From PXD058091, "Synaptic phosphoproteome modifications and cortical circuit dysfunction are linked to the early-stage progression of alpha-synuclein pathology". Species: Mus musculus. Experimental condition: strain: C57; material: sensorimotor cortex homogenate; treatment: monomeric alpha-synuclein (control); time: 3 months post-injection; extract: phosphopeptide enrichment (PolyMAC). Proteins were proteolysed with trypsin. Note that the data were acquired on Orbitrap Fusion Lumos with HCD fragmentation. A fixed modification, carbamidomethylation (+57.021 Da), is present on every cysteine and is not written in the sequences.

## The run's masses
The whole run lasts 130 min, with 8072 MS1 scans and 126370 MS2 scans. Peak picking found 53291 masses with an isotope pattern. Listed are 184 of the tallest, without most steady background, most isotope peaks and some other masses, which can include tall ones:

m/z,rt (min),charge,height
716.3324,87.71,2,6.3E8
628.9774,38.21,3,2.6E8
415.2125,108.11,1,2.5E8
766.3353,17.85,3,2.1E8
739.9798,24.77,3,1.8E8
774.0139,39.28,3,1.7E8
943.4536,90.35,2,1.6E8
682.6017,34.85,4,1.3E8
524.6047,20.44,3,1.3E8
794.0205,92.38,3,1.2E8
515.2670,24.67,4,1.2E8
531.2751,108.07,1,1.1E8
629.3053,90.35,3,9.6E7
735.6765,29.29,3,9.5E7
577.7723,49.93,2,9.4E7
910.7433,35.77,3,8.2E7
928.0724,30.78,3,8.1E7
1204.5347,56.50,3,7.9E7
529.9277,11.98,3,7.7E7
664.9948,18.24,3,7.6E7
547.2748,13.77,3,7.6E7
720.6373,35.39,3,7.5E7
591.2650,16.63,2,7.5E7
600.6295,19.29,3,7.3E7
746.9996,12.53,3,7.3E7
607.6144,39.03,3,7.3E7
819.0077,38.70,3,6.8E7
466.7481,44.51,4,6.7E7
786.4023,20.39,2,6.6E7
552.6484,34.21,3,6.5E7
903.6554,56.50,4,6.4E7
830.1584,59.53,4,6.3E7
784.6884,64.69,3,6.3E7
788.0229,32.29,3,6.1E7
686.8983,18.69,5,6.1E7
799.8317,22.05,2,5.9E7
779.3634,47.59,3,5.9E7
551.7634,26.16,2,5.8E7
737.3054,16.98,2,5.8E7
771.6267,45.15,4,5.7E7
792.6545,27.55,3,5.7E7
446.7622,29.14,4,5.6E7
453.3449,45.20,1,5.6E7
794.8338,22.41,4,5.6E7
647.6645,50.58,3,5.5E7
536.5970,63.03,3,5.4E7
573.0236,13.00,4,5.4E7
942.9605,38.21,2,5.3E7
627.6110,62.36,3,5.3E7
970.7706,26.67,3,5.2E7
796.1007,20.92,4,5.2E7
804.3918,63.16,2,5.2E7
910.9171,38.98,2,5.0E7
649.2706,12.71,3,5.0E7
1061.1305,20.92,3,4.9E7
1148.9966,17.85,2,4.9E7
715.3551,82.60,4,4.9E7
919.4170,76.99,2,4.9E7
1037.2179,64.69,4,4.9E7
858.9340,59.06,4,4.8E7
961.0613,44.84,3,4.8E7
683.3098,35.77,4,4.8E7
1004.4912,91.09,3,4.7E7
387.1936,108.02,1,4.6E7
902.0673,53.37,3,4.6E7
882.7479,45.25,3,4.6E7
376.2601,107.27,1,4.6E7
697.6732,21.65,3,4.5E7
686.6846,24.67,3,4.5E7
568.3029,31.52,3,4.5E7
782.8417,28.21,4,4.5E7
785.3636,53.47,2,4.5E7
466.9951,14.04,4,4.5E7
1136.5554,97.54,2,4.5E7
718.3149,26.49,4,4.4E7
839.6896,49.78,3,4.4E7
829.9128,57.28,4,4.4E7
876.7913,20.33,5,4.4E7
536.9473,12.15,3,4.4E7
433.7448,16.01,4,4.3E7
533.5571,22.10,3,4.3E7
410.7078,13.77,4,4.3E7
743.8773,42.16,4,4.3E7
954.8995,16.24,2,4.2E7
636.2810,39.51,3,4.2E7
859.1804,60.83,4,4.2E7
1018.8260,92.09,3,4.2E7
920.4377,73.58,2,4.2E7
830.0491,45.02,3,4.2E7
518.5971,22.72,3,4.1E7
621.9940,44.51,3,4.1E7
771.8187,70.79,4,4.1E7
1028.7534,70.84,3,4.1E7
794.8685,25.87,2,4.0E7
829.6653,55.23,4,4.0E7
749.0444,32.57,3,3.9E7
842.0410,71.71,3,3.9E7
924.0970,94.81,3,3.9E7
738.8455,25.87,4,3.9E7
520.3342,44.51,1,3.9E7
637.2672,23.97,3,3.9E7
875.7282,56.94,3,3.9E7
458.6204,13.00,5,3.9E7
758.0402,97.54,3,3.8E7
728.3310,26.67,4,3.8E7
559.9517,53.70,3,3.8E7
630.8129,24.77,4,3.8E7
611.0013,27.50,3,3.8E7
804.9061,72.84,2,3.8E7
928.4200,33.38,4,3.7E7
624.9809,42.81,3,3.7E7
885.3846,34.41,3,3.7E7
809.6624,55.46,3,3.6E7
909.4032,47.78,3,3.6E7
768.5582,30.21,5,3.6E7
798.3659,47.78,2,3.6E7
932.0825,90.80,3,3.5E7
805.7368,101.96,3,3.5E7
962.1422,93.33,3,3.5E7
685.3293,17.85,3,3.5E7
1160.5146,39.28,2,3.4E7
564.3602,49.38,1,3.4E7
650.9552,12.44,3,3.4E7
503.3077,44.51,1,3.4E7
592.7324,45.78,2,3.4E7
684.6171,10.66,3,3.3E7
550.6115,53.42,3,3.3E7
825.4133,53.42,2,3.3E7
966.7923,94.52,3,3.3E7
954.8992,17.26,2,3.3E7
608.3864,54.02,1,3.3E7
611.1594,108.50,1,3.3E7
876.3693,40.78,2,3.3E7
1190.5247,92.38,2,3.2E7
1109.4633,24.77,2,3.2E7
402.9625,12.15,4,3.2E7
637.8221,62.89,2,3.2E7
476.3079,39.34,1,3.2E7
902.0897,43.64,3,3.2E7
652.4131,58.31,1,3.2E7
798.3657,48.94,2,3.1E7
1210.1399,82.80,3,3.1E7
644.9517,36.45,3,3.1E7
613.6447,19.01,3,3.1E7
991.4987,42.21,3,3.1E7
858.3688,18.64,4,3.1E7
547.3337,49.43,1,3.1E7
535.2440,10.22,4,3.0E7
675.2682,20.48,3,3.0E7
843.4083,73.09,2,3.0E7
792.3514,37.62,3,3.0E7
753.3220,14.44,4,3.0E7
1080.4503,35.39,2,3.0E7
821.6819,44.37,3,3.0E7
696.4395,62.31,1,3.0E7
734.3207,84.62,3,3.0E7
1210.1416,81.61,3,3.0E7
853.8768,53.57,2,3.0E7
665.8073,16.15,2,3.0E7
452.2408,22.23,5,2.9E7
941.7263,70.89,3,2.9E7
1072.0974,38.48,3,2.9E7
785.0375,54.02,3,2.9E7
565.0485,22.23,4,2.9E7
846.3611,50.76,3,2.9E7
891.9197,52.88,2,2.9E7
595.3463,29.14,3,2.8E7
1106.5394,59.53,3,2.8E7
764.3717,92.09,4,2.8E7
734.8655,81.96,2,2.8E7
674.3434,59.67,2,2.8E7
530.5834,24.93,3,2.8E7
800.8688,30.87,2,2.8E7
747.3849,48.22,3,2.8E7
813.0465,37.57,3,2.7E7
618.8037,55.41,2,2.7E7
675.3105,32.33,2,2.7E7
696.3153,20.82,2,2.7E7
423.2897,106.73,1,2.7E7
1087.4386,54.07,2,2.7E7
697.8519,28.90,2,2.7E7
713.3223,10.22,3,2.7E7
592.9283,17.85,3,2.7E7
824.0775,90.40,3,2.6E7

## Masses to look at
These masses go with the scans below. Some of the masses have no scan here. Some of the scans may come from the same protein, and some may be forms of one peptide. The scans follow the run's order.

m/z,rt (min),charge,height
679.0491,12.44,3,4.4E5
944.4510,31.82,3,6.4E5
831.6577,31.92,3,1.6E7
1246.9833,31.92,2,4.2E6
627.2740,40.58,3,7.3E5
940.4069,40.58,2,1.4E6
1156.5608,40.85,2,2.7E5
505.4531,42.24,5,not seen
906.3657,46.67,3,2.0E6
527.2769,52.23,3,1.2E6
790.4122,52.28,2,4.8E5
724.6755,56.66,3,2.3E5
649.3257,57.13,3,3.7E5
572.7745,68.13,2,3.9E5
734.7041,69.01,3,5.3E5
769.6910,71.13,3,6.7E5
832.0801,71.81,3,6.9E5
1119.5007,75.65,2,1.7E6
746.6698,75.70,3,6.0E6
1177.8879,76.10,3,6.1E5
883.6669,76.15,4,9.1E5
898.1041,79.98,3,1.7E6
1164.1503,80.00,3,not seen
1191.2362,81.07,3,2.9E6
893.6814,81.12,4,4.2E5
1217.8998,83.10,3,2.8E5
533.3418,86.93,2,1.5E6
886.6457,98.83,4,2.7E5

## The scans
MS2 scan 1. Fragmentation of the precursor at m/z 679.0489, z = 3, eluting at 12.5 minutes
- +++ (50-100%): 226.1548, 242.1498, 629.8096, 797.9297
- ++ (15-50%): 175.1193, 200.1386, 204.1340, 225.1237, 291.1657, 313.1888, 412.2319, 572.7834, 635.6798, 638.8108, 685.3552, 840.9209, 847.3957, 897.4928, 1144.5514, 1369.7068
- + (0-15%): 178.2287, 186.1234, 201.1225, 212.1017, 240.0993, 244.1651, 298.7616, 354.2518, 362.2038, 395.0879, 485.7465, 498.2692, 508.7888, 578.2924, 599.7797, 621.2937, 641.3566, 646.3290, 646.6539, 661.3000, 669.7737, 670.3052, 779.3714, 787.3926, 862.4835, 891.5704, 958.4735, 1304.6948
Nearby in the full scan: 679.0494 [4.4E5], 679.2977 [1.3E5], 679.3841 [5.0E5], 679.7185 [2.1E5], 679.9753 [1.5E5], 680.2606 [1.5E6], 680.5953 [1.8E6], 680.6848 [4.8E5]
Fragment matches: 204.1340: y2 +GK; 291.1657: y3 +S; 362.2038: y4 +A; 1144.5514: y11; 572.7834: y11(2+); 1369.7068: y13 +PK; 685.3552: y13(2+); 797.9297: y15(2+) +PK; 897.4928: y17(2+) +AK; 641.3566: y18(3+) +Q; 242.1498: b2 +IQ; 313.1888: b3 +A; 891.5704: b8; 186.1234: y2-18; 787.3926: y8-18; 225.1237: b2-17; 200.1386: AK internal; 201.1225: LS internal; 212.1017: PN internal; 226.1548: KP internal; 354.2518: KPK internal
Candidate peptides:
  IQAKPKPKPNQNLSEASGK	0.90
Protein: Synaptopodin (Synpo, Q8CC35)

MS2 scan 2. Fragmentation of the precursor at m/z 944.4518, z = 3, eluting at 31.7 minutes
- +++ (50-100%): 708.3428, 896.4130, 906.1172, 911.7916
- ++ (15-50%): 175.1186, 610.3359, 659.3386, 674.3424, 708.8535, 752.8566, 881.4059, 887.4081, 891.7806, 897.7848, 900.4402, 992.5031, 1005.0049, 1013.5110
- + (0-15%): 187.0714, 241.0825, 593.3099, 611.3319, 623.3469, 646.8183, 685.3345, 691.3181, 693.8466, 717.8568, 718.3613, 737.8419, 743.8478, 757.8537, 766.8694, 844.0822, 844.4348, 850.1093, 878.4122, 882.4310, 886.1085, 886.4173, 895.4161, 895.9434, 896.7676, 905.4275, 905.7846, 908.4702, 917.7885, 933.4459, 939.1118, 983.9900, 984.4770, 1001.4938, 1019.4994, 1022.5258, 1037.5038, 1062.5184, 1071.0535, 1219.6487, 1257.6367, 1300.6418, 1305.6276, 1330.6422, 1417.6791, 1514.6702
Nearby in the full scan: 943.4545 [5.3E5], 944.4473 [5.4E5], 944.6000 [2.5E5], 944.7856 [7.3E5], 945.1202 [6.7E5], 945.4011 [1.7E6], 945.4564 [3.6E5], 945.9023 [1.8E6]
Fragment matches: no ion series assigned
Candidate peptides: not identified

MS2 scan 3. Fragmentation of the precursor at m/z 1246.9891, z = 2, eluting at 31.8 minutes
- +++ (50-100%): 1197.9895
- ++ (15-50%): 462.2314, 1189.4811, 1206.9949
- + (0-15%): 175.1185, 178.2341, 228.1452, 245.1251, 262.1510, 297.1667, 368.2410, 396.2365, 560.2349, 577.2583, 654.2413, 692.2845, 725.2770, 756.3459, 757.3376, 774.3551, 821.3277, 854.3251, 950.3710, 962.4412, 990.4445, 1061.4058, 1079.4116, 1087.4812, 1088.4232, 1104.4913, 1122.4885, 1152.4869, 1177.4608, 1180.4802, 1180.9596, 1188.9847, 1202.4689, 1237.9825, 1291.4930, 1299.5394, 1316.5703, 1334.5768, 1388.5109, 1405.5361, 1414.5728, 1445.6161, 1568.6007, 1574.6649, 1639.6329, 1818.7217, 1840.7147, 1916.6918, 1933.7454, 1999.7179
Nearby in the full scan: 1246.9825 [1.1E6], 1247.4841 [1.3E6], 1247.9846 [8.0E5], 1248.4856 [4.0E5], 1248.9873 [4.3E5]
Fragment matches: 175.1185: y1 +R; 262.1510: y2 +S; 462.2314: y4 +AE; 577.2583: y5 +D; 692.2845: y6 +D; 821.3277: y7 +E; 950.3710: y8 +E; 1079.4116: y9 +E; 1291.4930: y11 +PD; 1405.5361: y12 +N; 1568.6007: y13 +Y; 1639.6329: y14 +A; 228.1452: b2 +RA; 654.2413: b5 +S[Phospho]VC; 725.2770: b6 +A; 854.3251: b7 +E; 1088.4232: b9 +AY; 1202.4689: b10 +N; 1916.6918: b16; 245.1251: y2-17; 560.2349: y5-17; 1061.4058: y9-18; 1388.5109: y12-17; 297.1667: b3-98; 396.2365: b4-98; 756.3459: b7-98; 990.4445: b9-98; 1104.4913: b10-98; 1316.5703: b12-98; 1445.6161: b13-98; 1574.6649: b14-98; 1818.7217: b16-98; 1933.7454: b17-98; 1197.9895: precursor-98(2+); 1237.9825: precursor-18(2+)
Candidate peptides:
  RAS[Phospho]VCAEAYNPDEEEDDAESR	0.90
Protein: cAMP-dependent protein kinase type II-beta regulatory subunit (Prkar2b, P31324)

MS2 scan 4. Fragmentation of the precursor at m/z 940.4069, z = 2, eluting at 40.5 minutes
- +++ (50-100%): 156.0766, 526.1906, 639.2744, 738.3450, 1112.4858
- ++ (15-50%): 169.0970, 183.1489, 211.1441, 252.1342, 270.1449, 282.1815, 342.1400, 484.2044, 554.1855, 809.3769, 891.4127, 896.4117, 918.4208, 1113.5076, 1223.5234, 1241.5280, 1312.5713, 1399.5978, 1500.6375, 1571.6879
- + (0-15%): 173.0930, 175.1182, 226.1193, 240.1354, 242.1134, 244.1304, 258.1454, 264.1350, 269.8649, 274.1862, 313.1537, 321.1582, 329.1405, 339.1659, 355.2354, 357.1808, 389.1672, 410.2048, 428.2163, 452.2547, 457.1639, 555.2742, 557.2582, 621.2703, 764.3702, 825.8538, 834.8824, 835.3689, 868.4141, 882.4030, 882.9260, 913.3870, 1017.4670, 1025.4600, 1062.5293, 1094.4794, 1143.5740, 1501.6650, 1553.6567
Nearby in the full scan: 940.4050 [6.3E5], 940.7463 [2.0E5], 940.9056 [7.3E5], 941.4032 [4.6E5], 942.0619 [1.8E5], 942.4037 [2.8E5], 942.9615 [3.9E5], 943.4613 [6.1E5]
Fragment matches: 156.0766: y1 +H; 342.1400: y3 +GE; 457.1639: y4 +D; 211.1441: b2 +LP; 282.1815: b3 +A; 526.1906: y5-98; 639.2744: y6-98; 738.3450: y7-98; 809.3769: y8-98; 896.4117: y9-98; 1025.4600: y10-98; 1112.4858: y11-98; 1241.5280: y12-98; 621.2703: y12-98(2+); 1312.5713: y13-98; 1399.5978: y14-98; 1500.6375: y15-98; 1571.6879: y16-98; 452.2547: b5-18; 868.4141: b9-18; 183.1489: a2; 891.4127: precursor-98(2+); 169.0970: PA internal; 173.0930: AT internal; 240.1354: SAV-18 internal; 252.1342: PAT-18 internal; 258.1454: SAV internal; 270.1449: PAT internal; 389.1672: TSAE internal; 428.2163: PATSA internal; 557.2582: PATSAE internal
Candidate peptides:
  LPATSAESESAVIS[Phospho]DGEH	0.99
Protein: Hydroxymethylglutaryl-coenzyme A synthase C-terminal domain-containing protein (Hmgcs1, Q3UJQ2)

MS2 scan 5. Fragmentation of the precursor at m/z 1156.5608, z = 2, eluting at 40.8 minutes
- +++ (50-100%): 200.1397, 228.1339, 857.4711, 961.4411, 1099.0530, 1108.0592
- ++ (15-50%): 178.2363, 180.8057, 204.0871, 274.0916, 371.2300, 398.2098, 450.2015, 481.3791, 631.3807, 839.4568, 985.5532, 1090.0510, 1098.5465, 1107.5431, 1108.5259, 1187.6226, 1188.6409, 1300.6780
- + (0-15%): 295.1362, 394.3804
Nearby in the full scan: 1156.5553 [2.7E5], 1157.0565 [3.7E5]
Fragment matches: 631.3807: y5; 857.4711: y7 +PE; 1187.6226: y10 +SDK; 228.1339: b2 +NL; 371.2300: y3-17; 839.4568: y7-18; 200.1397: a2
Candidate peptides:
  NLTS[Phospho]SSLNDISDKPEKDQLK	0.30
  NLTSSS[Phospho]LNDISDKPEKDQLK	0.25
  NLTSS[Phospho]SLNDISDKPEKDQLK	0.20
  NLT[Phospho]SSSLNDISDKPEKDQLK	0.10
The fragments leave the site open.
Protein: Electrogenic sodium bicarbonate cotransporter 1 (Slc4a4, O88343)

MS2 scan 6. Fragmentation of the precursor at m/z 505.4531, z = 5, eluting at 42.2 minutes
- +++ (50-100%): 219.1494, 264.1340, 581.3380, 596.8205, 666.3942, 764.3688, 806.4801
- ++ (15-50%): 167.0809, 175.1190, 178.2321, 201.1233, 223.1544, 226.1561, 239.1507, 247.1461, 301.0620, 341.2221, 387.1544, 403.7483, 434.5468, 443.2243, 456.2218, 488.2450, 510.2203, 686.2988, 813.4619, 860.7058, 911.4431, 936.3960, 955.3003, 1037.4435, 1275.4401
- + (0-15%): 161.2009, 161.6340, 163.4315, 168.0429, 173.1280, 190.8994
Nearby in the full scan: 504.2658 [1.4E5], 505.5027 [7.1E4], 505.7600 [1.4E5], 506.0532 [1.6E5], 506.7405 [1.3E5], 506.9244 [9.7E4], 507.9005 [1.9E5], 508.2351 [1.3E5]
Fragment matches: 581.3380: y5; 806.4801: y7 +PK; 403.7483: y7(2+); 596.8205: y11(2+); 239.1507: b2-17; 686.2988: b6-18; 936.3960: b8-18; 1037.4435: b9-18
Candidate peptides:
  VRS[Phospho]PPSYSTLYPSSDPKPSHLK	0.45
  VRSPPS[Phospho]YSTLYPSSDPKPSHLK	0.05
  VRSPPSY[Phospho]STLYPSSDPKPSHLK	0.05
The fragments leave the site open.
Protein: Synaptopodin (Synpo, Q8CC35), if the peptide is right

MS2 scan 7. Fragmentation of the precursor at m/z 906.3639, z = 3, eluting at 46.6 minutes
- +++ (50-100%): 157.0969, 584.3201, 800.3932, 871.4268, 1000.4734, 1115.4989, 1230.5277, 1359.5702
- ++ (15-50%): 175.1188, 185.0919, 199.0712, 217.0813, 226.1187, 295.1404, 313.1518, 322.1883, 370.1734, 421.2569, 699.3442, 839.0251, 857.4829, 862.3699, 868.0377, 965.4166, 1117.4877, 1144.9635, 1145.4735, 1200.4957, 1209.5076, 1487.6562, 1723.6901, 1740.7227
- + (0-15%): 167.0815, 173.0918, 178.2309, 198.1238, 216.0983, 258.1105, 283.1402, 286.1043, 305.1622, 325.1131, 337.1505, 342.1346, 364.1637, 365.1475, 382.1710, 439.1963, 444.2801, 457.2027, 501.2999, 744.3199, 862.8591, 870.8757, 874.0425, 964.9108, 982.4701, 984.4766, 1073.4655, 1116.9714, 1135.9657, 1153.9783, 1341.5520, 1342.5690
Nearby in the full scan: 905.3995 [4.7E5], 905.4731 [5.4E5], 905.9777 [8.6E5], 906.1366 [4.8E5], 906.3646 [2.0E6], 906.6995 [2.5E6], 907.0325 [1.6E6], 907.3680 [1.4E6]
Fragment matches: 175.1188: y1 +R; 322.1883: y2 +F; 421.2569: y3 +V; 584.3201: y4 +Y; 699.3442: y5 +D; 800.3932: y6 +T; 871.4268: y7 +A; 1000.4734: y8 +E; 1115.4989: y9 +D; 1230.5277: y10 +D; 1359.5702: y11 +E; 1487.6562: y12 +K; 185.0919: b2 +SP; 313.1518: b3 +Q; 370.1734: b4 +G; 457.2027: b5 +S; 305.1622: y2-17; 982.4701: y8-18; 1341.5520: y11-18; 1153.9783: y21-98(2+); 167.0815: b2-18; 295.1404: b3-18; 439.1963: b5-18; 157.0969: a2; 173.0918: AT internal; 198.1238: PQ-28 internal; 199.0712: SE-18 internal; 217.0813: SE internal; 226.1187: PQ internal; 283.1402: PQG internal
Candidate peptides:
  SPQGSSES[Phospho]TSSDKEDDEATDYVFR	0.30
  SPQGSSESTS[Phospho]SDKEDDEATDYVFR	0.20
  SPQGSSESTSS[Phospho]DKEDDEATDYVFR	0.15
  SPQGSS[Phospho]ESTSSDKEDDEATDYVFR	0.15
The fragments leave the site open.
Protein: Small G protein signaling modulator 1 (Sgsm1, Q8BPQ7)

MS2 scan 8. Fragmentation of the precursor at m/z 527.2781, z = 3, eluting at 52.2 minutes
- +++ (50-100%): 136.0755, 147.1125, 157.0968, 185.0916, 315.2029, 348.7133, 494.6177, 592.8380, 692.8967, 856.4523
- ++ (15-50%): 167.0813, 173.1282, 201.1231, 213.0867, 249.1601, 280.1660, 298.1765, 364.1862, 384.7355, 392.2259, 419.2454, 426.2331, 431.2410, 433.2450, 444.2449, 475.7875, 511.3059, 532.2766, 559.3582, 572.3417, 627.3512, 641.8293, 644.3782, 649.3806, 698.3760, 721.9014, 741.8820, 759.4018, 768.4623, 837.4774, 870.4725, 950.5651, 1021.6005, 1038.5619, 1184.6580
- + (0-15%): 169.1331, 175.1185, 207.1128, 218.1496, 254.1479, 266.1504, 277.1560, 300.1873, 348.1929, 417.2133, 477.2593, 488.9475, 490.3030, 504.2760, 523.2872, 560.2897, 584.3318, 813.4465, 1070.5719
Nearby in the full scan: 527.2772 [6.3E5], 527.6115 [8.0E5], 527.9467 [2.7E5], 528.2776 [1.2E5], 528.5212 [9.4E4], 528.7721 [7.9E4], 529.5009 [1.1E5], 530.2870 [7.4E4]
Fragment matches: 147.1125: y1 +K; 218.1496: y2 +A; 315.2029: y3 +P; 444.2449: y4 +E; 572.3417: y5 +K; 768.4623: y7 +PV; 384.7355: y7(2+); 560.2897: y10(2+) +ALS[Phospho]; 641.8293: y11(2+) +Y; 698.3760: y12(2+) +L; 741.8820: y13(2+) +S; 185.0916: b2 +PS; 298.1765: b3 +L; 532.2766: b5 +YA; 201.1231: y2-17; 426.2331: y4-18; 837.4774: y8-98; 419.2454: y8-98(2+); 950.5651: y9-98; 475.7875: y9-98(2+); 1021.6005: y10-98; 511.3059: y10-98(2+); 1184.6580: y11-98; 592.8380: y11-98(2+); 649.3806: y12-98(2+); 692.8967: y13-98(2+); 167.0813: b2-18; 280.1660: b3-18; 627.3512: b6-18; 584.3318: b11-98(2+); 157.0968: a2; 494.6177: precursor-98(3+); 249.1601: LY-28 internal; 277.1560: LY internal; 348.1929: LYA internal; 364.1862: SLY internal; 136.0755: immonium Y
Candidate peptides:
  PSLYALS[Phospho]PVKEPAK	0.99
Protein: Synaptopodin (Synpo, Q8CC35)

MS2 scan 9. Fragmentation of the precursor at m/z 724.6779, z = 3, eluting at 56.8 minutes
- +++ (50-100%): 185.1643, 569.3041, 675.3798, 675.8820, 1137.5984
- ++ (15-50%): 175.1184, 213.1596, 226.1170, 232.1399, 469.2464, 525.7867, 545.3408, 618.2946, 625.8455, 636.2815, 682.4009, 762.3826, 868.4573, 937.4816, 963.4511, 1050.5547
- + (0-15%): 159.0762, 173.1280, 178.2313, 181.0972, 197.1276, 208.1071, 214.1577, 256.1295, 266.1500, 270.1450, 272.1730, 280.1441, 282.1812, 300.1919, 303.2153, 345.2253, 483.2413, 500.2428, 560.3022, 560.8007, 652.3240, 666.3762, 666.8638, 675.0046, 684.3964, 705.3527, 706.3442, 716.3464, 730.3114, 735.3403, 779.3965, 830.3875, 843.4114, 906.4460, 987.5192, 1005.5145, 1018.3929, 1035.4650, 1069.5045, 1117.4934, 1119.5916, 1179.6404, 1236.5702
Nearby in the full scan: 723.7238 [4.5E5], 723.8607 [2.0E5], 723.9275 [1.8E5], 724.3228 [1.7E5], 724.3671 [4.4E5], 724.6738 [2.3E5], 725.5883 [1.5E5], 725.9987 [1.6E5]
Fragment matches: 175.1184: y1 +R; 300.1919: b3 +ISV; 937.4816: b9; 469.2464: b9(2+); 1050.5547: b10 +L; 525.7867: b10(2+); 282.1812: b3-18; 1119.5916: b11-98; 560.3022: b11-98(2+); 173.1280: a2
Candidate peptides:
  ISVSAAS[Phospho]KLLS[Phospho]NMMLQYR	0.20
  ISVSAAS[Phospho]KLLSNMMLQY[Phospho]R	0.15
  ISVS[Phospho]AASKLLSNMMLQY[Phospho]R	0.05
The fragments leave the site open.
Protein: Proteasome subunit beta type-8 (Psmb8, P28063), if the peptide is right

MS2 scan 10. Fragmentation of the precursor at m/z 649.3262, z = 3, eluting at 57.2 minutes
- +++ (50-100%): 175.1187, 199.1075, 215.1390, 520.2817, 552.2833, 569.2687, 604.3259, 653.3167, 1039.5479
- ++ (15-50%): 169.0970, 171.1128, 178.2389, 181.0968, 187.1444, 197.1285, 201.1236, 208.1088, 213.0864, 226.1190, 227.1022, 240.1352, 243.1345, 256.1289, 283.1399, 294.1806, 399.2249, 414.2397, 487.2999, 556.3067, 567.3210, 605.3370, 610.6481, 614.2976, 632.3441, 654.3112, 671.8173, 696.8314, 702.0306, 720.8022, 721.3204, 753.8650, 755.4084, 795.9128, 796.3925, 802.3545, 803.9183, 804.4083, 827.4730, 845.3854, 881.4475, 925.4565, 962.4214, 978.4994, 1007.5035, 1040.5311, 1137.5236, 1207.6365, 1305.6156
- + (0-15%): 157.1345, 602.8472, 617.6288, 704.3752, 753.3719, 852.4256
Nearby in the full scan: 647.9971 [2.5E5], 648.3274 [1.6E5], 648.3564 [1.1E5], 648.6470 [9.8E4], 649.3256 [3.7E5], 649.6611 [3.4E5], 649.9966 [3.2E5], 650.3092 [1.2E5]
Fragment matches: 175.1187: y1 +R; 487.2999: y4 +PSK; 925.4565: y8; 1137.5236: y10 +PD; 569.2687: y10(2+); 1305.6156: y12 +PA; 653.3167: y12(2+); 696.8314: y13(2+) +S; 753.3719: y14(2+) +L; 852.4256: y16(2+) +PT; 243.1345: b2 +EL; 827.4730: y8-98; 414.2397: y8-98(2+); 1039.5479: y10-98; 520.2817: y10-98(2+); 1207.6365: y12-98; 604.3259: y12-98(2+); 704.3752: y14-98(2+); 215.1390: a2; 169.0970: PA internal; 171.1128: GL internal; 181.0968: PT-18 internal; 199.1075: PT internal; 201.1236: LS internal; 213.0864: PD internal; 256.1289: SPA internal; 399.2249: PTLS internal
Candidate peptides:
  ELPTLSPAPDTGLS[Phospho]PSKR	0.80
  ELPTLSPAPDT[Phospho]GLSPSKR	0.10
The fragments leave the site open.
Protein: Isoform 2 of Phosphatidylinositol 4-kinase beta (Pi4kb, Q8BKC8-2) (or a close relative)

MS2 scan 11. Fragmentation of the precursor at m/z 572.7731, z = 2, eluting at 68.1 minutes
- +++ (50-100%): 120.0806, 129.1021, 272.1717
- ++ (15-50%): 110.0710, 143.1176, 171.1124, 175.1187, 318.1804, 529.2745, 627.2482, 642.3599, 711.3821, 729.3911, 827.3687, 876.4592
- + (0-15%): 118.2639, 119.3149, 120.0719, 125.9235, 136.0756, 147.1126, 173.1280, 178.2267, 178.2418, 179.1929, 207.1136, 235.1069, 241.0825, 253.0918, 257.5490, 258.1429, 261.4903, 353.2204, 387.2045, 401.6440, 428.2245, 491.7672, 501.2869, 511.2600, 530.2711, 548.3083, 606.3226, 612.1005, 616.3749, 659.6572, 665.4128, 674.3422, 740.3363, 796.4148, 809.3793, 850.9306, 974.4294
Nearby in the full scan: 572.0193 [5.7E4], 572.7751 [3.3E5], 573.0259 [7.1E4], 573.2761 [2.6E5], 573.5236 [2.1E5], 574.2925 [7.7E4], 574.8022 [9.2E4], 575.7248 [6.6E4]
Fragment matches: 175.1187: y1 +R; 272.1717: y2 +P; 627.2482: y5 +TSS[Phospho]; 740.3363: y6 +L; 827.3687: y7 +S; 974.4294: y8 +F; 171.1124: b2 +GL; 318.1804: b3 +F; 428.2245: y4-98; 529.2745: y5-98; 642.3599: y6-98; 729.3911: y7-98; 876.4592: y8-98; 387.2045: b4-18; 143.1176: a2; 207.1136: FS-28 internal; 235.1069: FS internal; 120.0806: immonium F
Candidate peptides:
  GLFSLTSS[Phospho]PR	0.90
  GLFSLTS[Phospho]SPR	0.05
The fragments leave the site open.
Protein: Cell adhesion molecule 1 (Cadm1, E0CY16)

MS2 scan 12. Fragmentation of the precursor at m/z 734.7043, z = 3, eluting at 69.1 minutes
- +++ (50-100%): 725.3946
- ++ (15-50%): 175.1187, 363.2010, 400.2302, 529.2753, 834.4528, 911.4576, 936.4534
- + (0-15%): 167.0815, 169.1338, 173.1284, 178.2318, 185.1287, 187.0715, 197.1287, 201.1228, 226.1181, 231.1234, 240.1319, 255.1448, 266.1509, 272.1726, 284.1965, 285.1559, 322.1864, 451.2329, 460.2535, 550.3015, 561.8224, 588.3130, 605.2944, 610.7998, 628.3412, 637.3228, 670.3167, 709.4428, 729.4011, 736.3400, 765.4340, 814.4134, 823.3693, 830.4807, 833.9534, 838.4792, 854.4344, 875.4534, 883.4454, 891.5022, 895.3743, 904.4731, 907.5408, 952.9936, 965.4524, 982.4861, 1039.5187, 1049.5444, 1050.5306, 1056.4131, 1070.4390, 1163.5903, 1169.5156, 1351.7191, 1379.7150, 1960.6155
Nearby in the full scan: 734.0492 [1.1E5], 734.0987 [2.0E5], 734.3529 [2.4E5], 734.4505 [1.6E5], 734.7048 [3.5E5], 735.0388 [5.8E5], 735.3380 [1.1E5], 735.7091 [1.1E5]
Fragment matches: 175.1187: y1 +R; 272.1726: y2 +P; 400.2302: y4 +GA; 529.2753: y5 +E; 628.3412: y6 +V; 725.3946: y7 +P; 363.2010: y7(2+); 854.4344: y8 +E; 911.4576: y9 +G; 982.4861: y10 +A; 1039.5187: y11 +G; 201.1228: b2 +SL; 936.4534: b8; 1049.5444: b9 +L; 1163.5903: b10 +N; 610.7998: b11(2+) +G; 255.1448: y2-17; 709.4428: b7-98; 838.4792: b8-98; 561.8224: b11-98(2+); 637.3228: b12-18(2+); 1379.7150: b14-98; 173.1284: a2; 169.1338: PV-28 internal; 187.0715: GE internal; 197.1287: PV internal; 226.1181: GAP internal; 284.1965: LLG internal; 285.1559: LNG internal
Candidate peptides:
  SLLGRS[Phospho]LELNGAGEPVEGAPR	0.95
Protein: Striatin-4 (Strn4, P58404)

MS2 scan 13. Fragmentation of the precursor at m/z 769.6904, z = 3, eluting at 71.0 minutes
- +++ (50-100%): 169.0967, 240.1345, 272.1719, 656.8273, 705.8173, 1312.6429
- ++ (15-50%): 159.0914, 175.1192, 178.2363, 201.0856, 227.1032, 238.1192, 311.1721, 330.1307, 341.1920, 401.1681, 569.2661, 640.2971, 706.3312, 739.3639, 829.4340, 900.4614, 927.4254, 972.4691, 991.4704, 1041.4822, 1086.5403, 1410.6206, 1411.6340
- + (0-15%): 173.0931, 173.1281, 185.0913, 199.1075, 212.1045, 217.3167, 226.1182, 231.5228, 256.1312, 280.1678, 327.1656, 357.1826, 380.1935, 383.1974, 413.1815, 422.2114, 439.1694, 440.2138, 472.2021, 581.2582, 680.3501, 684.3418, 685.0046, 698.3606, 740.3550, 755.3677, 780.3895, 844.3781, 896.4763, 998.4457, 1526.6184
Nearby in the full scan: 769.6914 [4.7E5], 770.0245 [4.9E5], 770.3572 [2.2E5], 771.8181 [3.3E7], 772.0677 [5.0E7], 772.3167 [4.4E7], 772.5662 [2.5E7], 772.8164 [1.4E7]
Fragment matches: 175.1192: y1 +R; 272.1719: y2 +P; 439.1694: y3 +S[Phospho]; 680.3501: y5 +LK; 927.4254: y7 +SC; 998.4457: y8 +A; 1410.6206: y11 +PEW; 705.8173: y11(2+); 256.1312: b3 +ASP; 327.1656: b4 +A; 341.1920: y3-98; 829.4340: y7-98; 900.4614: y8-98; 1086.5403: y9-98; 1312.6429: y11-98; 656.8273: y11-98(2+); 238.1192: b3-18; 380.1935: b5-18; 169.0967: PA internal; 173.0931: AE-28 internal; 185.0913: SP internal; 199.1075: PE-28 internal; 201.0856: AE internal; 227.1032: PE internal; 240.1345: PAA internal; 311.1721: PAAA internal; 330.1307: AEE internal; 401.1681: AAEE internal; 413.1815: PEW internal; 440.2138: PAAAE internal; 159.0914: immonium W; 1411.6340: y11 M+1
Candidate peptides:
  ASPAAAEEAVPEWASCLKS[Phospho]PR	0.98
Protein: Synaptopodin (Synpo, Q8CC35)

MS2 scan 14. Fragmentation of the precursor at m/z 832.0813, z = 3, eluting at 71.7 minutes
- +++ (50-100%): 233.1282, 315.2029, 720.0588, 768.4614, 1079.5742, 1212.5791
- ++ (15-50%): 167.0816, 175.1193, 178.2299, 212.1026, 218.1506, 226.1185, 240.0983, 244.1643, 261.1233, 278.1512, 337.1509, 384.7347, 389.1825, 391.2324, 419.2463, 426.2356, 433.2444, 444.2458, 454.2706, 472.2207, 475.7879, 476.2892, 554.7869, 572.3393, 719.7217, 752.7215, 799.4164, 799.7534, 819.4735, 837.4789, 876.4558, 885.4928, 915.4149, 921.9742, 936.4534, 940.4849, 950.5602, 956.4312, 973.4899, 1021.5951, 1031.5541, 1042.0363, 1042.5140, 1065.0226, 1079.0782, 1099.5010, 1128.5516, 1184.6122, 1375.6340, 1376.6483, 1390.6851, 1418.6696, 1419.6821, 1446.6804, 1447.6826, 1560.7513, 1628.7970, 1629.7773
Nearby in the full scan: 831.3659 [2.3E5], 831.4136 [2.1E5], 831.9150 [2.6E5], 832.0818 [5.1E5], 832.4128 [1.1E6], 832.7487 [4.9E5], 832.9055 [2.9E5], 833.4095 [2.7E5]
Compared with scan 8, this peptide measures about 914.41 Da heavier. Shared peaks include scan 8's y2, y3, y4, y5, y7 and y7(2+). Moved by the same mass: that scan's b2 to 1099.5010 (b9 here), b3 to 1212.5791 (b10 here), b5 to 1446.6804 (b12 here).
Fragment matches: 218.1506: y2 +AK; 315.2029: y3 +P; 444.2458: y4 +E; 572.3393: y5 +K; 768.4614: y7 +PV; 384.7347: y7(2+); 240.0983: b2 +[Gln->pyro-Glu]-QQ; 337.1509: b3 +P; 915.4149: b7; 1099.5010: b9 +PS; 1212.5791: b10 +L; 1446.6804: b12 +YA; 426.2356: y4-18; 837.4789: y8-98; 419.2463: y8-98(2+); 950.5602: y9-98; 475.7879: y9-98(2+); 819.4735: y15-98(2+); 1079.0782: y19-98(2+); 1628.7970: b14-98; 212.1026: a2; 799.4164: precursor-98(3+); 226.1185: QP internal; 233.1282: PY-28 internal; 261.1233: PY internal; 389.1825: QPY internal; 476.2892: y9-98(2+) M+1; 799.7534: precursor-98(3+) M+1; 1079.5742: y19-98(2+) M+1; 1447.6826: b12 M+1
Candidate peptides:
  [Gln->pyro-Glu]-QQPYQMRPSLYALS[Phospho]PVKEPAK	0.99
Protein: Synaptopodin (Synpo, Q8CC35)

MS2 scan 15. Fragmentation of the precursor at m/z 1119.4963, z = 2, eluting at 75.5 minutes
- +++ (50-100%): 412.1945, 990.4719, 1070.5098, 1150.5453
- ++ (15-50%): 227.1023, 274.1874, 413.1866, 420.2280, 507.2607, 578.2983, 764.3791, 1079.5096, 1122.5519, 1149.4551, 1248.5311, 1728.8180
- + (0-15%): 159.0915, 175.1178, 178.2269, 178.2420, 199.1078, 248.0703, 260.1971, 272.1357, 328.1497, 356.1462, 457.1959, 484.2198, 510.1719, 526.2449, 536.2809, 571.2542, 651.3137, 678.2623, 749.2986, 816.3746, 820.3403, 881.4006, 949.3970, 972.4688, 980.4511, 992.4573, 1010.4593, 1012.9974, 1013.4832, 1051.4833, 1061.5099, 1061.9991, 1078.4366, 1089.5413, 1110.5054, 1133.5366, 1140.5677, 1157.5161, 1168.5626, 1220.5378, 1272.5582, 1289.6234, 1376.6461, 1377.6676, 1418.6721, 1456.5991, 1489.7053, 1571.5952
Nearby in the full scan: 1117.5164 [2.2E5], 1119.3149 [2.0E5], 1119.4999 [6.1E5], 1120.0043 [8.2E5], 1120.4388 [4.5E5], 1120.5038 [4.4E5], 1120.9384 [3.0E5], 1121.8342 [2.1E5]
Fragment matches: 260.1971: y2 +LK; 420.2280: y3 +C; 507.2607: y4 +S; 578.2983: y5 +A; 764.3791: y6 +W; 990.4719: y8 +PE; 1089.5413: y9 +V; 1289.6234: y11 +EA; 1418.6721: y12 +E; 1489.7053: y13 +A; 1728.8180: y16 +PAA; 1061.9991: y19(2+) +RAS[Phospho]; 272.1357: b2 +DR; 510.1719: b4 +AS[Phospho]; 678.2623: b6 +PA; 749.2986: b7 +A; 820.3403: b8 +A; 1149.4551: b11 +EEA; 1248.5311: b12 +V; 972.4688: y8-18; 1012.9974: y19-98(2+); 412.1945: b4-98; 980.4511: b10-98; 1051.4833: b11-98; 526.2449: b11-98(2+); 1150.5453: b12-98; 1376.6461: b14-98; 1456.5991: b14-18; 1220.5378: a12; 1070.5098: precursor-98(2+); 1110.5054: precursor-18(2+); 199.1078: PE-28 internal; 227.1023: PE internal; 248.0703: SC internal; 484.2198: PEWA internal; 571.2542: PEWAS internal; 159.0915: immonium W
Candidate peptides:
  DRAS[Phospho]PAAAEEAVPEWASCLK	0.99
Protein: Synaptopodin (Synpo, Q8CC35)

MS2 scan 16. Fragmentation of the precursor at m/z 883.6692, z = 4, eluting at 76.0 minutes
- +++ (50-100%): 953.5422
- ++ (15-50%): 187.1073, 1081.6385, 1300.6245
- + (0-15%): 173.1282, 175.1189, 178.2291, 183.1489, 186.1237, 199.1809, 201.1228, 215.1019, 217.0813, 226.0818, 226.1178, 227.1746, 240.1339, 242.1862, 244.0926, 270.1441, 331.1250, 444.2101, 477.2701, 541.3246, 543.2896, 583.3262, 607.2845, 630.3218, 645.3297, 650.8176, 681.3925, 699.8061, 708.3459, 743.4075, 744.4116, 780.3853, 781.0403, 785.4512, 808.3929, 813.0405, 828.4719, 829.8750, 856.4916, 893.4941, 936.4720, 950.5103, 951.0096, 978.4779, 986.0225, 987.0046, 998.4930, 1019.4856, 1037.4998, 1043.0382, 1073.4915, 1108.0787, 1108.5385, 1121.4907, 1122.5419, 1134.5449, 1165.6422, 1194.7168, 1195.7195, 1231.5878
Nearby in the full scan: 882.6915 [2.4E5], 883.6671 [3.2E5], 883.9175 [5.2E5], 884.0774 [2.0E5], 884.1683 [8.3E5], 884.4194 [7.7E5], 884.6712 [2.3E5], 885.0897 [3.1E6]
Fragment matches: 175.1189: y1 +R; 543.2896: y5; 630.3218: y6 +S; 743.4075: y7 +I; 856.4916: y8 +L; 953.5422: y9 +P; 477.2701: y9(2+); 1081.6385: y10 +K; 541.3246: y10(2+); 1194.7168: y11 +L; 828.4719: y16(2+); 950.5103: y18(2+) +DE; 986.0225: y19(2+) +A; 1043.0382: y20(2+) +N; 201.1228: b2 +IS; 444.2101: b4 +EN; 1121.4907: b10-98; 173.1282: a2; 187.1073: DV-28 internal; 199.1809: IL-28 internal; 215.1019: DV internal; 217.0813: SE internal; 226.0818: EN-18 internal; 227.1746: IL internal; 240.1339: PAA internal; 242.1862: LK internal; 244.0926: EN internal; 331.1250: SEN internal; 951.0096: y18(2+) M+1; 1195.7195: y11 M+1
Candidate peptides:
  ISENYSDKS[Phospho]DVENADESSSSILKPLISPAAER	0.45
  ISENYS[Phospho]DKSDVENADESSSSILKPLISPAAER	0.40
The fragments leave the site open.
Protein: Electrogenic sodium bicarbonate cotransporter 1 (Slc4a4, O88343)

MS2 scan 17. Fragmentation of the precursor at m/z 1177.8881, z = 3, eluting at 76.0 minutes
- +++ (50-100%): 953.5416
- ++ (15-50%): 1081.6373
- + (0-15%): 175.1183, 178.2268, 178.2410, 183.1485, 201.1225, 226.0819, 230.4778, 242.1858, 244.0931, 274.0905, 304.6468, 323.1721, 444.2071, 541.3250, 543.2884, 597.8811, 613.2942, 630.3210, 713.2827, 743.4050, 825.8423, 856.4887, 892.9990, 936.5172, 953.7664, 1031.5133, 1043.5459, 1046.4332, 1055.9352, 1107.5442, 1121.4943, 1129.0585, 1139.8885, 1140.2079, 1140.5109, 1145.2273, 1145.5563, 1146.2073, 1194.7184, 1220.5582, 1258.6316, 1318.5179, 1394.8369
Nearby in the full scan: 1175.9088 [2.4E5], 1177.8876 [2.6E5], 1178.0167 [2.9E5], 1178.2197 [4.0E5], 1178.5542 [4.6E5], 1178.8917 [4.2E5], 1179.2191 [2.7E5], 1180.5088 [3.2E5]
Fragment matches: 175.1183: y1 +R; 543.2884: y5; 630.3210: y6 +S; 743.4050: y7 +I; 856.4887: y8 +L; 953.5416: y9 +P; 1081.6373: y10 +K; 541.3250: y10(2+); 1194.7184: y11 +L; 1394.8369: y13 +SI; 892.9990: y17(2+); 201.1225: b2 +IS; 444.2071: b4 +EN; 1318.5179: b11; 613.2942: y6-17; 936.5172: y9-17; 1145.2273: precursor-98(3+); 226.0819: EN-18 internal; 242.1858: LK internal; 244.0931: EN internal; 1145.5563: precursor-98(3+) M+1
Candidate peptides:
  ISENYSDKS[Phospho]DVENADESSSSILKPLISPAAER	0.45
  ISENYS[Phospho]DKSDVENADESSSSILKPLISPAAER	0.40
  ISENY[Phospho]SDKSDVENADESSSSILKPLISPAAER	0.05
The fragments leave the site open.
Protein: Electrogenic sodium bicarbonate cotransporter 1 (Slc4a4, O88343)

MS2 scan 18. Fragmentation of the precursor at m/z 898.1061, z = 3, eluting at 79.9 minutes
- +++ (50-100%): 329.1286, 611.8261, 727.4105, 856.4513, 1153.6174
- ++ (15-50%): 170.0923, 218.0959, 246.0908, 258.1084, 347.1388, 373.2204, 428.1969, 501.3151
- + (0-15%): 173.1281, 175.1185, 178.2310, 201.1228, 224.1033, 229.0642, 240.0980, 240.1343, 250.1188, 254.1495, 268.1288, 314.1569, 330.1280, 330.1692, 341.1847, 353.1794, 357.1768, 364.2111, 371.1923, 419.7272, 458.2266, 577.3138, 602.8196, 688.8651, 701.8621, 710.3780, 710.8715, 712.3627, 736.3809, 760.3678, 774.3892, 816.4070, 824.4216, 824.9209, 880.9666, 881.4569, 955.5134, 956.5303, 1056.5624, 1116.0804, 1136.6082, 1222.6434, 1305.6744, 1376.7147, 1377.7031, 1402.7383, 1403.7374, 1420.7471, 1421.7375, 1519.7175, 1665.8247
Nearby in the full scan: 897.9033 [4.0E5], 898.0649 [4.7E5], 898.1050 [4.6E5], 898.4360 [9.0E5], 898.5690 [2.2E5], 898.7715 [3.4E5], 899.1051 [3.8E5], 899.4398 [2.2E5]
Fragment matches: 175.1185: y1 +R; 373.2204: y3 +PT; 501.3151: y4 +K; 727.4105: y6 +PE; 364.2111: y6(2+); 856.4513: y7 +E; 955.5134: y8 +V; 1056.5624: y9 +T; 1153.6174: y10 +P; 577.3138: y10(2+); 816.4070: y22(3+); 246.0908: b2 +NM; 347.1388: b3 +T; 710.3780: y6-17; 419.7272: y7-18(2+); 1136.6082: y10-17; 1222.6434: y11-98; 611.8261: y11-98(2+); 1420.7471: y13-98; 710.8715: y13-98(2+); 1665.8247: y16-98; 229.0642: b2-17; 329.1286: b3-18; 428.1969: b4-18; 218.0959: a2; 173.1281: TV-28 internal; 201.1228: TV internal; 240.0980: EQ-18 internal; 258.1084: EQ internal; 353.1794: EQL-18 internal; 357.1768: VEQ internal; 371.1923: EQL internal; 458.2266: TVEQ internal
Candidate peptides:
  NMTVEQLLTGSPTS[Phospho]PTVEPEKPTR	0.98
Protein: (E3-independent) E2 ubiquitin-conjugating enzyme UBE2O (Ube2o, Q6ZPJ3)

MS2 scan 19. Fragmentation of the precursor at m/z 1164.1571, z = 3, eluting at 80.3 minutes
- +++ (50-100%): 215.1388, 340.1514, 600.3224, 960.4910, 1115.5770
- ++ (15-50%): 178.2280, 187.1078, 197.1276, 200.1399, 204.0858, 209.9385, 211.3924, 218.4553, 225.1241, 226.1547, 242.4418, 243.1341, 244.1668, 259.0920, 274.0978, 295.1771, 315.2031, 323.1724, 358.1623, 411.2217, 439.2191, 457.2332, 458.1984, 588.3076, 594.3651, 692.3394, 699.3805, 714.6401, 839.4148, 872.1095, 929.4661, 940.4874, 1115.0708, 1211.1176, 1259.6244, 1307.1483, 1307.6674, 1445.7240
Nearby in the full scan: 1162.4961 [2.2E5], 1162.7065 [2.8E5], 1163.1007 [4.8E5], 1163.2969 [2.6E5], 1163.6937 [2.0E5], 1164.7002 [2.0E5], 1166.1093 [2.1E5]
Fragment matches: 315.2031: y3 +PAK; 600.3224: y6 +GPM; 699.3805: y7 +V; 458.1984: b4; 839.4148: b8; 200.1399: y2-18
Candidate peptides:
  GREDPGQVSSFFNSEEAES[Phospho]GEDEDIVGPMPAK	0.20
  GREDPGQVSS[Phospho]FFNSEEAESGEDEDIVGPMPAK	0.15
  GREDPGQVS[Phospho]SFFNSEEAESGEDEDIVGPMPAK	0.15
  GREDPGQVSSFFNS[Phospho]EEAESGEDEDIVGPMPAK	0.10
The fragments leave the site open.
Protein: GPALPP motifs-containing protein 1 (Gpalpp1, Q69ZC8), if the peptide is right

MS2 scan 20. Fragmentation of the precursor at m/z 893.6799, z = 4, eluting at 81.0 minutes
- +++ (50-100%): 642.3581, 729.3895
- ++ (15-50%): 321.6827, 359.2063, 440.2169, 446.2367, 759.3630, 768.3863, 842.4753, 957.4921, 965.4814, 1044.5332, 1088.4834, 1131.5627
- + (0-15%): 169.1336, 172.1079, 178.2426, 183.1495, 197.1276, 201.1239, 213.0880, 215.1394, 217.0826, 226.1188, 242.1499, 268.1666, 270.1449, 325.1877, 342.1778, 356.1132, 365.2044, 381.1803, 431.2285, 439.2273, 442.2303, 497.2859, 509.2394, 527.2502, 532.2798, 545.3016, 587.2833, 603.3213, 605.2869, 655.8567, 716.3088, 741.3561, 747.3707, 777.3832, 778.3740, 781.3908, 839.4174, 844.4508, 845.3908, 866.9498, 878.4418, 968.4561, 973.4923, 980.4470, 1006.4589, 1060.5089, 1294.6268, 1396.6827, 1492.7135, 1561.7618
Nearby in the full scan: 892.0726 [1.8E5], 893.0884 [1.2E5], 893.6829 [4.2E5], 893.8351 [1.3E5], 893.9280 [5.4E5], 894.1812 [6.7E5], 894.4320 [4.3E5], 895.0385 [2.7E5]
Fragment matches: 359.2063: y3 +PSR; 446.2367: y4 +S; 545.3016: y5 +V; 642.3581: y6 +P; 321.6827: y6(2+); 729.3895: y7 +S; 365.2044: y7(2+); 842.4753: y8 +I; 957.4921: y9 +D; 1044.5332: y10 +S; 1131.5627: y11 +S; 1294.6268: y12 +Y; 1492.7135: y14 +PT; 442.2303: b5; 605.2869: b6 +Y; 777.3832: b8 +TA; 973.4923: b10 +PV; 342.1778: y3-17; 1561.7618: y15-98; 781.3908: y15-98(2+); 965.4814: y19-98(2+); 587.2833: b6-18; 759.3630: b8-18; 169.1336: PV-28 internal; 197.1276: PV internal; 201.1239: SL internal; 226.1188: QP internal; 242.1499: LQ internal; 268.1666: PGL internal; 270.1449: TAP internal; 325.1877: PVQ internal; 431.2285: PGLY internal; 440.2169: PVQD internal; 527.2502: PVQDS internal; 532.2798: PGLYT internal
Candidate peptides:
  SSPGLYTAPVQDSLQPTAVS[Phospho]PTYSSDISPVSPSR	0.95
Protein: Synaptopodin (Synpo, Q8CC35)

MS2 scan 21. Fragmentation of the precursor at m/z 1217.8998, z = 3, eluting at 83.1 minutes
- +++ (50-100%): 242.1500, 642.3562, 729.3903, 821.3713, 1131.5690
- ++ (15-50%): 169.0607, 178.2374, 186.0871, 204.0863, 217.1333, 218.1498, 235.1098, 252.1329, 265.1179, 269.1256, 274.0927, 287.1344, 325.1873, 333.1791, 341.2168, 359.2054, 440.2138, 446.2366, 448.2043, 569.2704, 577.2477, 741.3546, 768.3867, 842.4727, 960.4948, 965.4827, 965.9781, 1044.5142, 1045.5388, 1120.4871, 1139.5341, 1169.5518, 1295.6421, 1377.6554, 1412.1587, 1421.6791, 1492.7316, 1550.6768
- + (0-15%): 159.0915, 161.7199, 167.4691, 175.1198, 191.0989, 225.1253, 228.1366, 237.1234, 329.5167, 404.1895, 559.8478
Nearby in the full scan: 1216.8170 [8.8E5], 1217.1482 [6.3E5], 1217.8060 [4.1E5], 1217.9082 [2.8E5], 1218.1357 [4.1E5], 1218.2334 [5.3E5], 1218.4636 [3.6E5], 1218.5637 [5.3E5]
Fragment matches: 175.1198: y1 +R; 359.2054: y3 +PS; 446.2366: y4 +S; 642.3562: y6 +PV; 729.3903: y7 +S; 842.4727: y8 +I; 1131.5690: y11 +SSD; 1492.7316: y14 +PTY; 1377.6554: y13-18; 821.3713: y15-18(2+); 965.4827: y19-98(2+); 1169.5518: y22-18(2+); 325.1873: PVQ internal; 440.2138: PVQD internal; 965.9781: y19-98(2+) M+1
Candidate peptides:
  SS[Phospho]PGLYTAPVQDSLQPTAVS[Phospho]PTYSSDISPVSPSR	0.40
  SSPGLYT[Phospho]APVQDSLQPTAVS[Phospho]PTYSSDISPVSPSR	0.20
  S[Phospho]SPGLYTAPVQDSLQPTAVS[Phospho]PTYSSDISPVSPSR	0.10
  SSPGLYTAPVQDS[Phospho]LQPTAVS[Phospho]PTYSSDISPVSPSR	0.05
The fragments leave the site open.
Protein: Synaptopodin (Synpo, Q8CC35), if the peptide is right

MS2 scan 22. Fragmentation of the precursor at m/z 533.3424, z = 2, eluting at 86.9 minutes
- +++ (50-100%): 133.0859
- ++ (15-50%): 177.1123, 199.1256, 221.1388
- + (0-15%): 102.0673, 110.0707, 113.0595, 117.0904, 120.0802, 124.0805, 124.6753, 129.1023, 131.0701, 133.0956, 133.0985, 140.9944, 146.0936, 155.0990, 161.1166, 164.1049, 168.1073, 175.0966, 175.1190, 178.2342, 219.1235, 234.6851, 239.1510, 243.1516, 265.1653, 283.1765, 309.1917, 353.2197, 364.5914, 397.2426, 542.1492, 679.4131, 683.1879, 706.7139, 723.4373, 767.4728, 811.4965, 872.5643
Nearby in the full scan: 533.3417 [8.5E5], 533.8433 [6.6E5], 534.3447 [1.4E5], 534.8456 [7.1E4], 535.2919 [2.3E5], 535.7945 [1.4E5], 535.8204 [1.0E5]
Fragment matches: no ion series assigned
Candidate peptides: unidentified

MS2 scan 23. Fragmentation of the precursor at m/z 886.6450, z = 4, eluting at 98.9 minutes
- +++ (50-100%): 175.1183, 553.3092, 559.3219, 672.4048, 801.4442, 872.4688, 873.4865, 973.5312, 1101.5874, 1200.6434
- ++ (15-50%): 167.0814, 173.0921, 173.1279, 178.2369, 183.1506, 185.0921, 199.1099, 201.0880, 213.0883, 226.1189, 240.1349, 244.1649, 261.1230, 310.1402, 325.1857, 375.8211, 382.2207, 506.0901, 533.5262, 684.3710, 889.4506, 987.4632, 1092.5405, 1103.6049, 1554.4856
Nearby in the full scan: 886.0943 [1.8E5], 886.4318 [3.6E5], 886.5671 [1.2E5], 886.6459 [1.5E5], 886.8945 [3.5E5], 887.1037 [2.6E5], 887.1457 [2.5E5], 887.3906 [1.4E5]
Fragment matches: 175.1183: y1 +R; 559.3219: y5; 672.4048: y6 +I; 801.4442: y7 +E; 872.4688: y8 +A; 973.5312: y9 +T; 1101.5874: y10 +Q; 1200.6434: y11 +V; 173.0921: TA internal; 185.0921: PD-28 internal; 201.0880: AE internal; 213.0883: PD internal; 261.1230: PY internal; 310.1402: PDP internal
Candidate peptides:
  S[Phospho]QGPRDTDDDEEEPDPYGFIVQTAEIAEIAR	0.65
  SQGPRDT[Phospho]DDDEEEPDPYGFIVQTAEIAEIAR	0.15
  SQGPRDTDDDEEEPDPY[Phospho]GFIVQTAEIAEIAR	0.05
The fragments leave the site open.
Protein: Centrosomal protein of 170 kDa protein B (Cep170b, Q80U49)

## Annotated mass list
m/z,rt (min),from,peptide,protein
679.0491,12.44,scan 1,IQAKPKPKPNQNLSEASGK,Synpo
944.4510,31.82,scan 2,unknown,-
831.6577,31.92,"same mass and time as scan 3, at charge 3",RAS[Phospho]VCAEAYNPDEEEDDAESR,Prkar2b
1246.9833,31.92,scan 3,RAS[Phospho]VCAEAYNPDEEEDDAESR,Prkar2b
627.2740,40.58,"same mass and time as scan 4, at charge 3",LPATSAESESAVIS[Phospho]DGEH,Hmgcs1
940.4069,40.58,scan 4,LPATSAESESAVIS[Phospho]DGEH,Hmgcs1
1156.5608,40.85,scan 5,NLTS[Phospho]SSLNDISDKPEKDQLK (site uncertain),Slc4a4
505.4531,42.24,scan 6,VRS[Phospho]PPSYSTLYPSSDPKPSHLK (only a guess),"Synpo, if the peptide is right"
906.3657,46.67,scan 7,SPQGSSES[Phospho]TSSDKEDDEATDYVFR (site uncertain),Sgsm1
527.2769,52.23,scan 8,PSLYALS[Phospho]PVKEPAK,Synpo
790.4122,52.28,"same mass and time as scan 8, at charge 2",PSLYALS[Phospho]PVKEPAK,Synpo
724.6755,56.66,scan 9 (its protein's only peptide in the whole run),ISVSAAS[Phospho]KLLS[Phospho]NMMLQYR (only a guess),"Psmb8, if the peptide is right (rests on one peptide)"
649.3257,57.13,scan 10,ELPTLSPAPDTGLS[Phospho]PSKR (site uncertain),Pi4kb (or a close relative)
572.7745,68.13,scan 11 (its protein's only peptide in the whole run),GLFSLTSS[Phospho]PR (site uncertain),Cadm1 (rests on one peptide)
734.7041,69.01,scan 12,SLLGRS[Phospho]LELNGAGEPVEGAPR,Strn4
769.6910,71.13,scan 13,ASPAAAEEAVPEWASCLKS[Phospho]PR,Synpo
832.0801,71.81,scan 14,[Gln->pyro-Glu]-QQPYQMRPSLYALS[Phospho]PVKEPAK,Synpo
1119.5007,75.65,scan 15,DRAS[Phospho]PAAAEEAVPEWASCLK,Synpo
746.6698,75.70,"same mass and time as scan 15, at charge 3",DRAS[Phospho]PAAAEEAVPEWASCLK,Synpo
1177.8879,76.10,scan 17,ISENYSDKS[Phospho]DVENADESSSSILKPLISPAAER (site uncertain),Slc4a4
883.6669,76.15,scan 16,ISENYSDKS[Phospho]DVENADESSSSILKPLISPAAER (site uncertain),Slc4a4
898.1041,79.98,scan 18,NMTVEQLLTGSPTS[Phospho]PTVEPEKPTR,Ube2o
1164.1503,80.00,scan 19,GREDPGQVSSFFNSEEAES[Phospho]GEDEDIVGPMPAK (only a guess),"Gpalpp1, if the peptide is right"
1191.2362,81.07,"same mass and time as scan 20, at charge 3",SSPGLYTAPVQDSLQPTAVS[Phospho]PTYSSDISPVSPSR,Synpo
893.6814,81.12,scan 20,SSPGLYTAPVQDSLQPTAVS[Phospho]PTYSSDISPVSPSR,Synpo
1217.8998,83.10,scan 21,SS[Phospho]PGLYTAPVQDSLQPTAVS[Phospho]PTYSSDISPVSPSR (only a guess),"Synpo, if the peptide is right"
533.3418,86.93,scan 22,unknown,-
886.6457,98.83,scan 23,S[Phospho]QGPRDTDDDEEEPDPYGFIVQTAEIAEIAR (site uncertain),Cep170b

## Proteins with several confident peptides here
- Scans 1, 8, 13, 14, 15 and 20: 6 peptides of Synaptopodin (Synpo, Q8CC35). These scans cover residues 669-710, 792-812 and 863-896 of its 929 residues. Scans 6 and 21 may belong here too.
- Scans 5, 16 and 17: 2 peptides of Electrogenic sodium bicarbonate cotransporter 1 (Slc4a4, O88343). These scans cover residues 60-91 and 252-271 of its 1079 residues.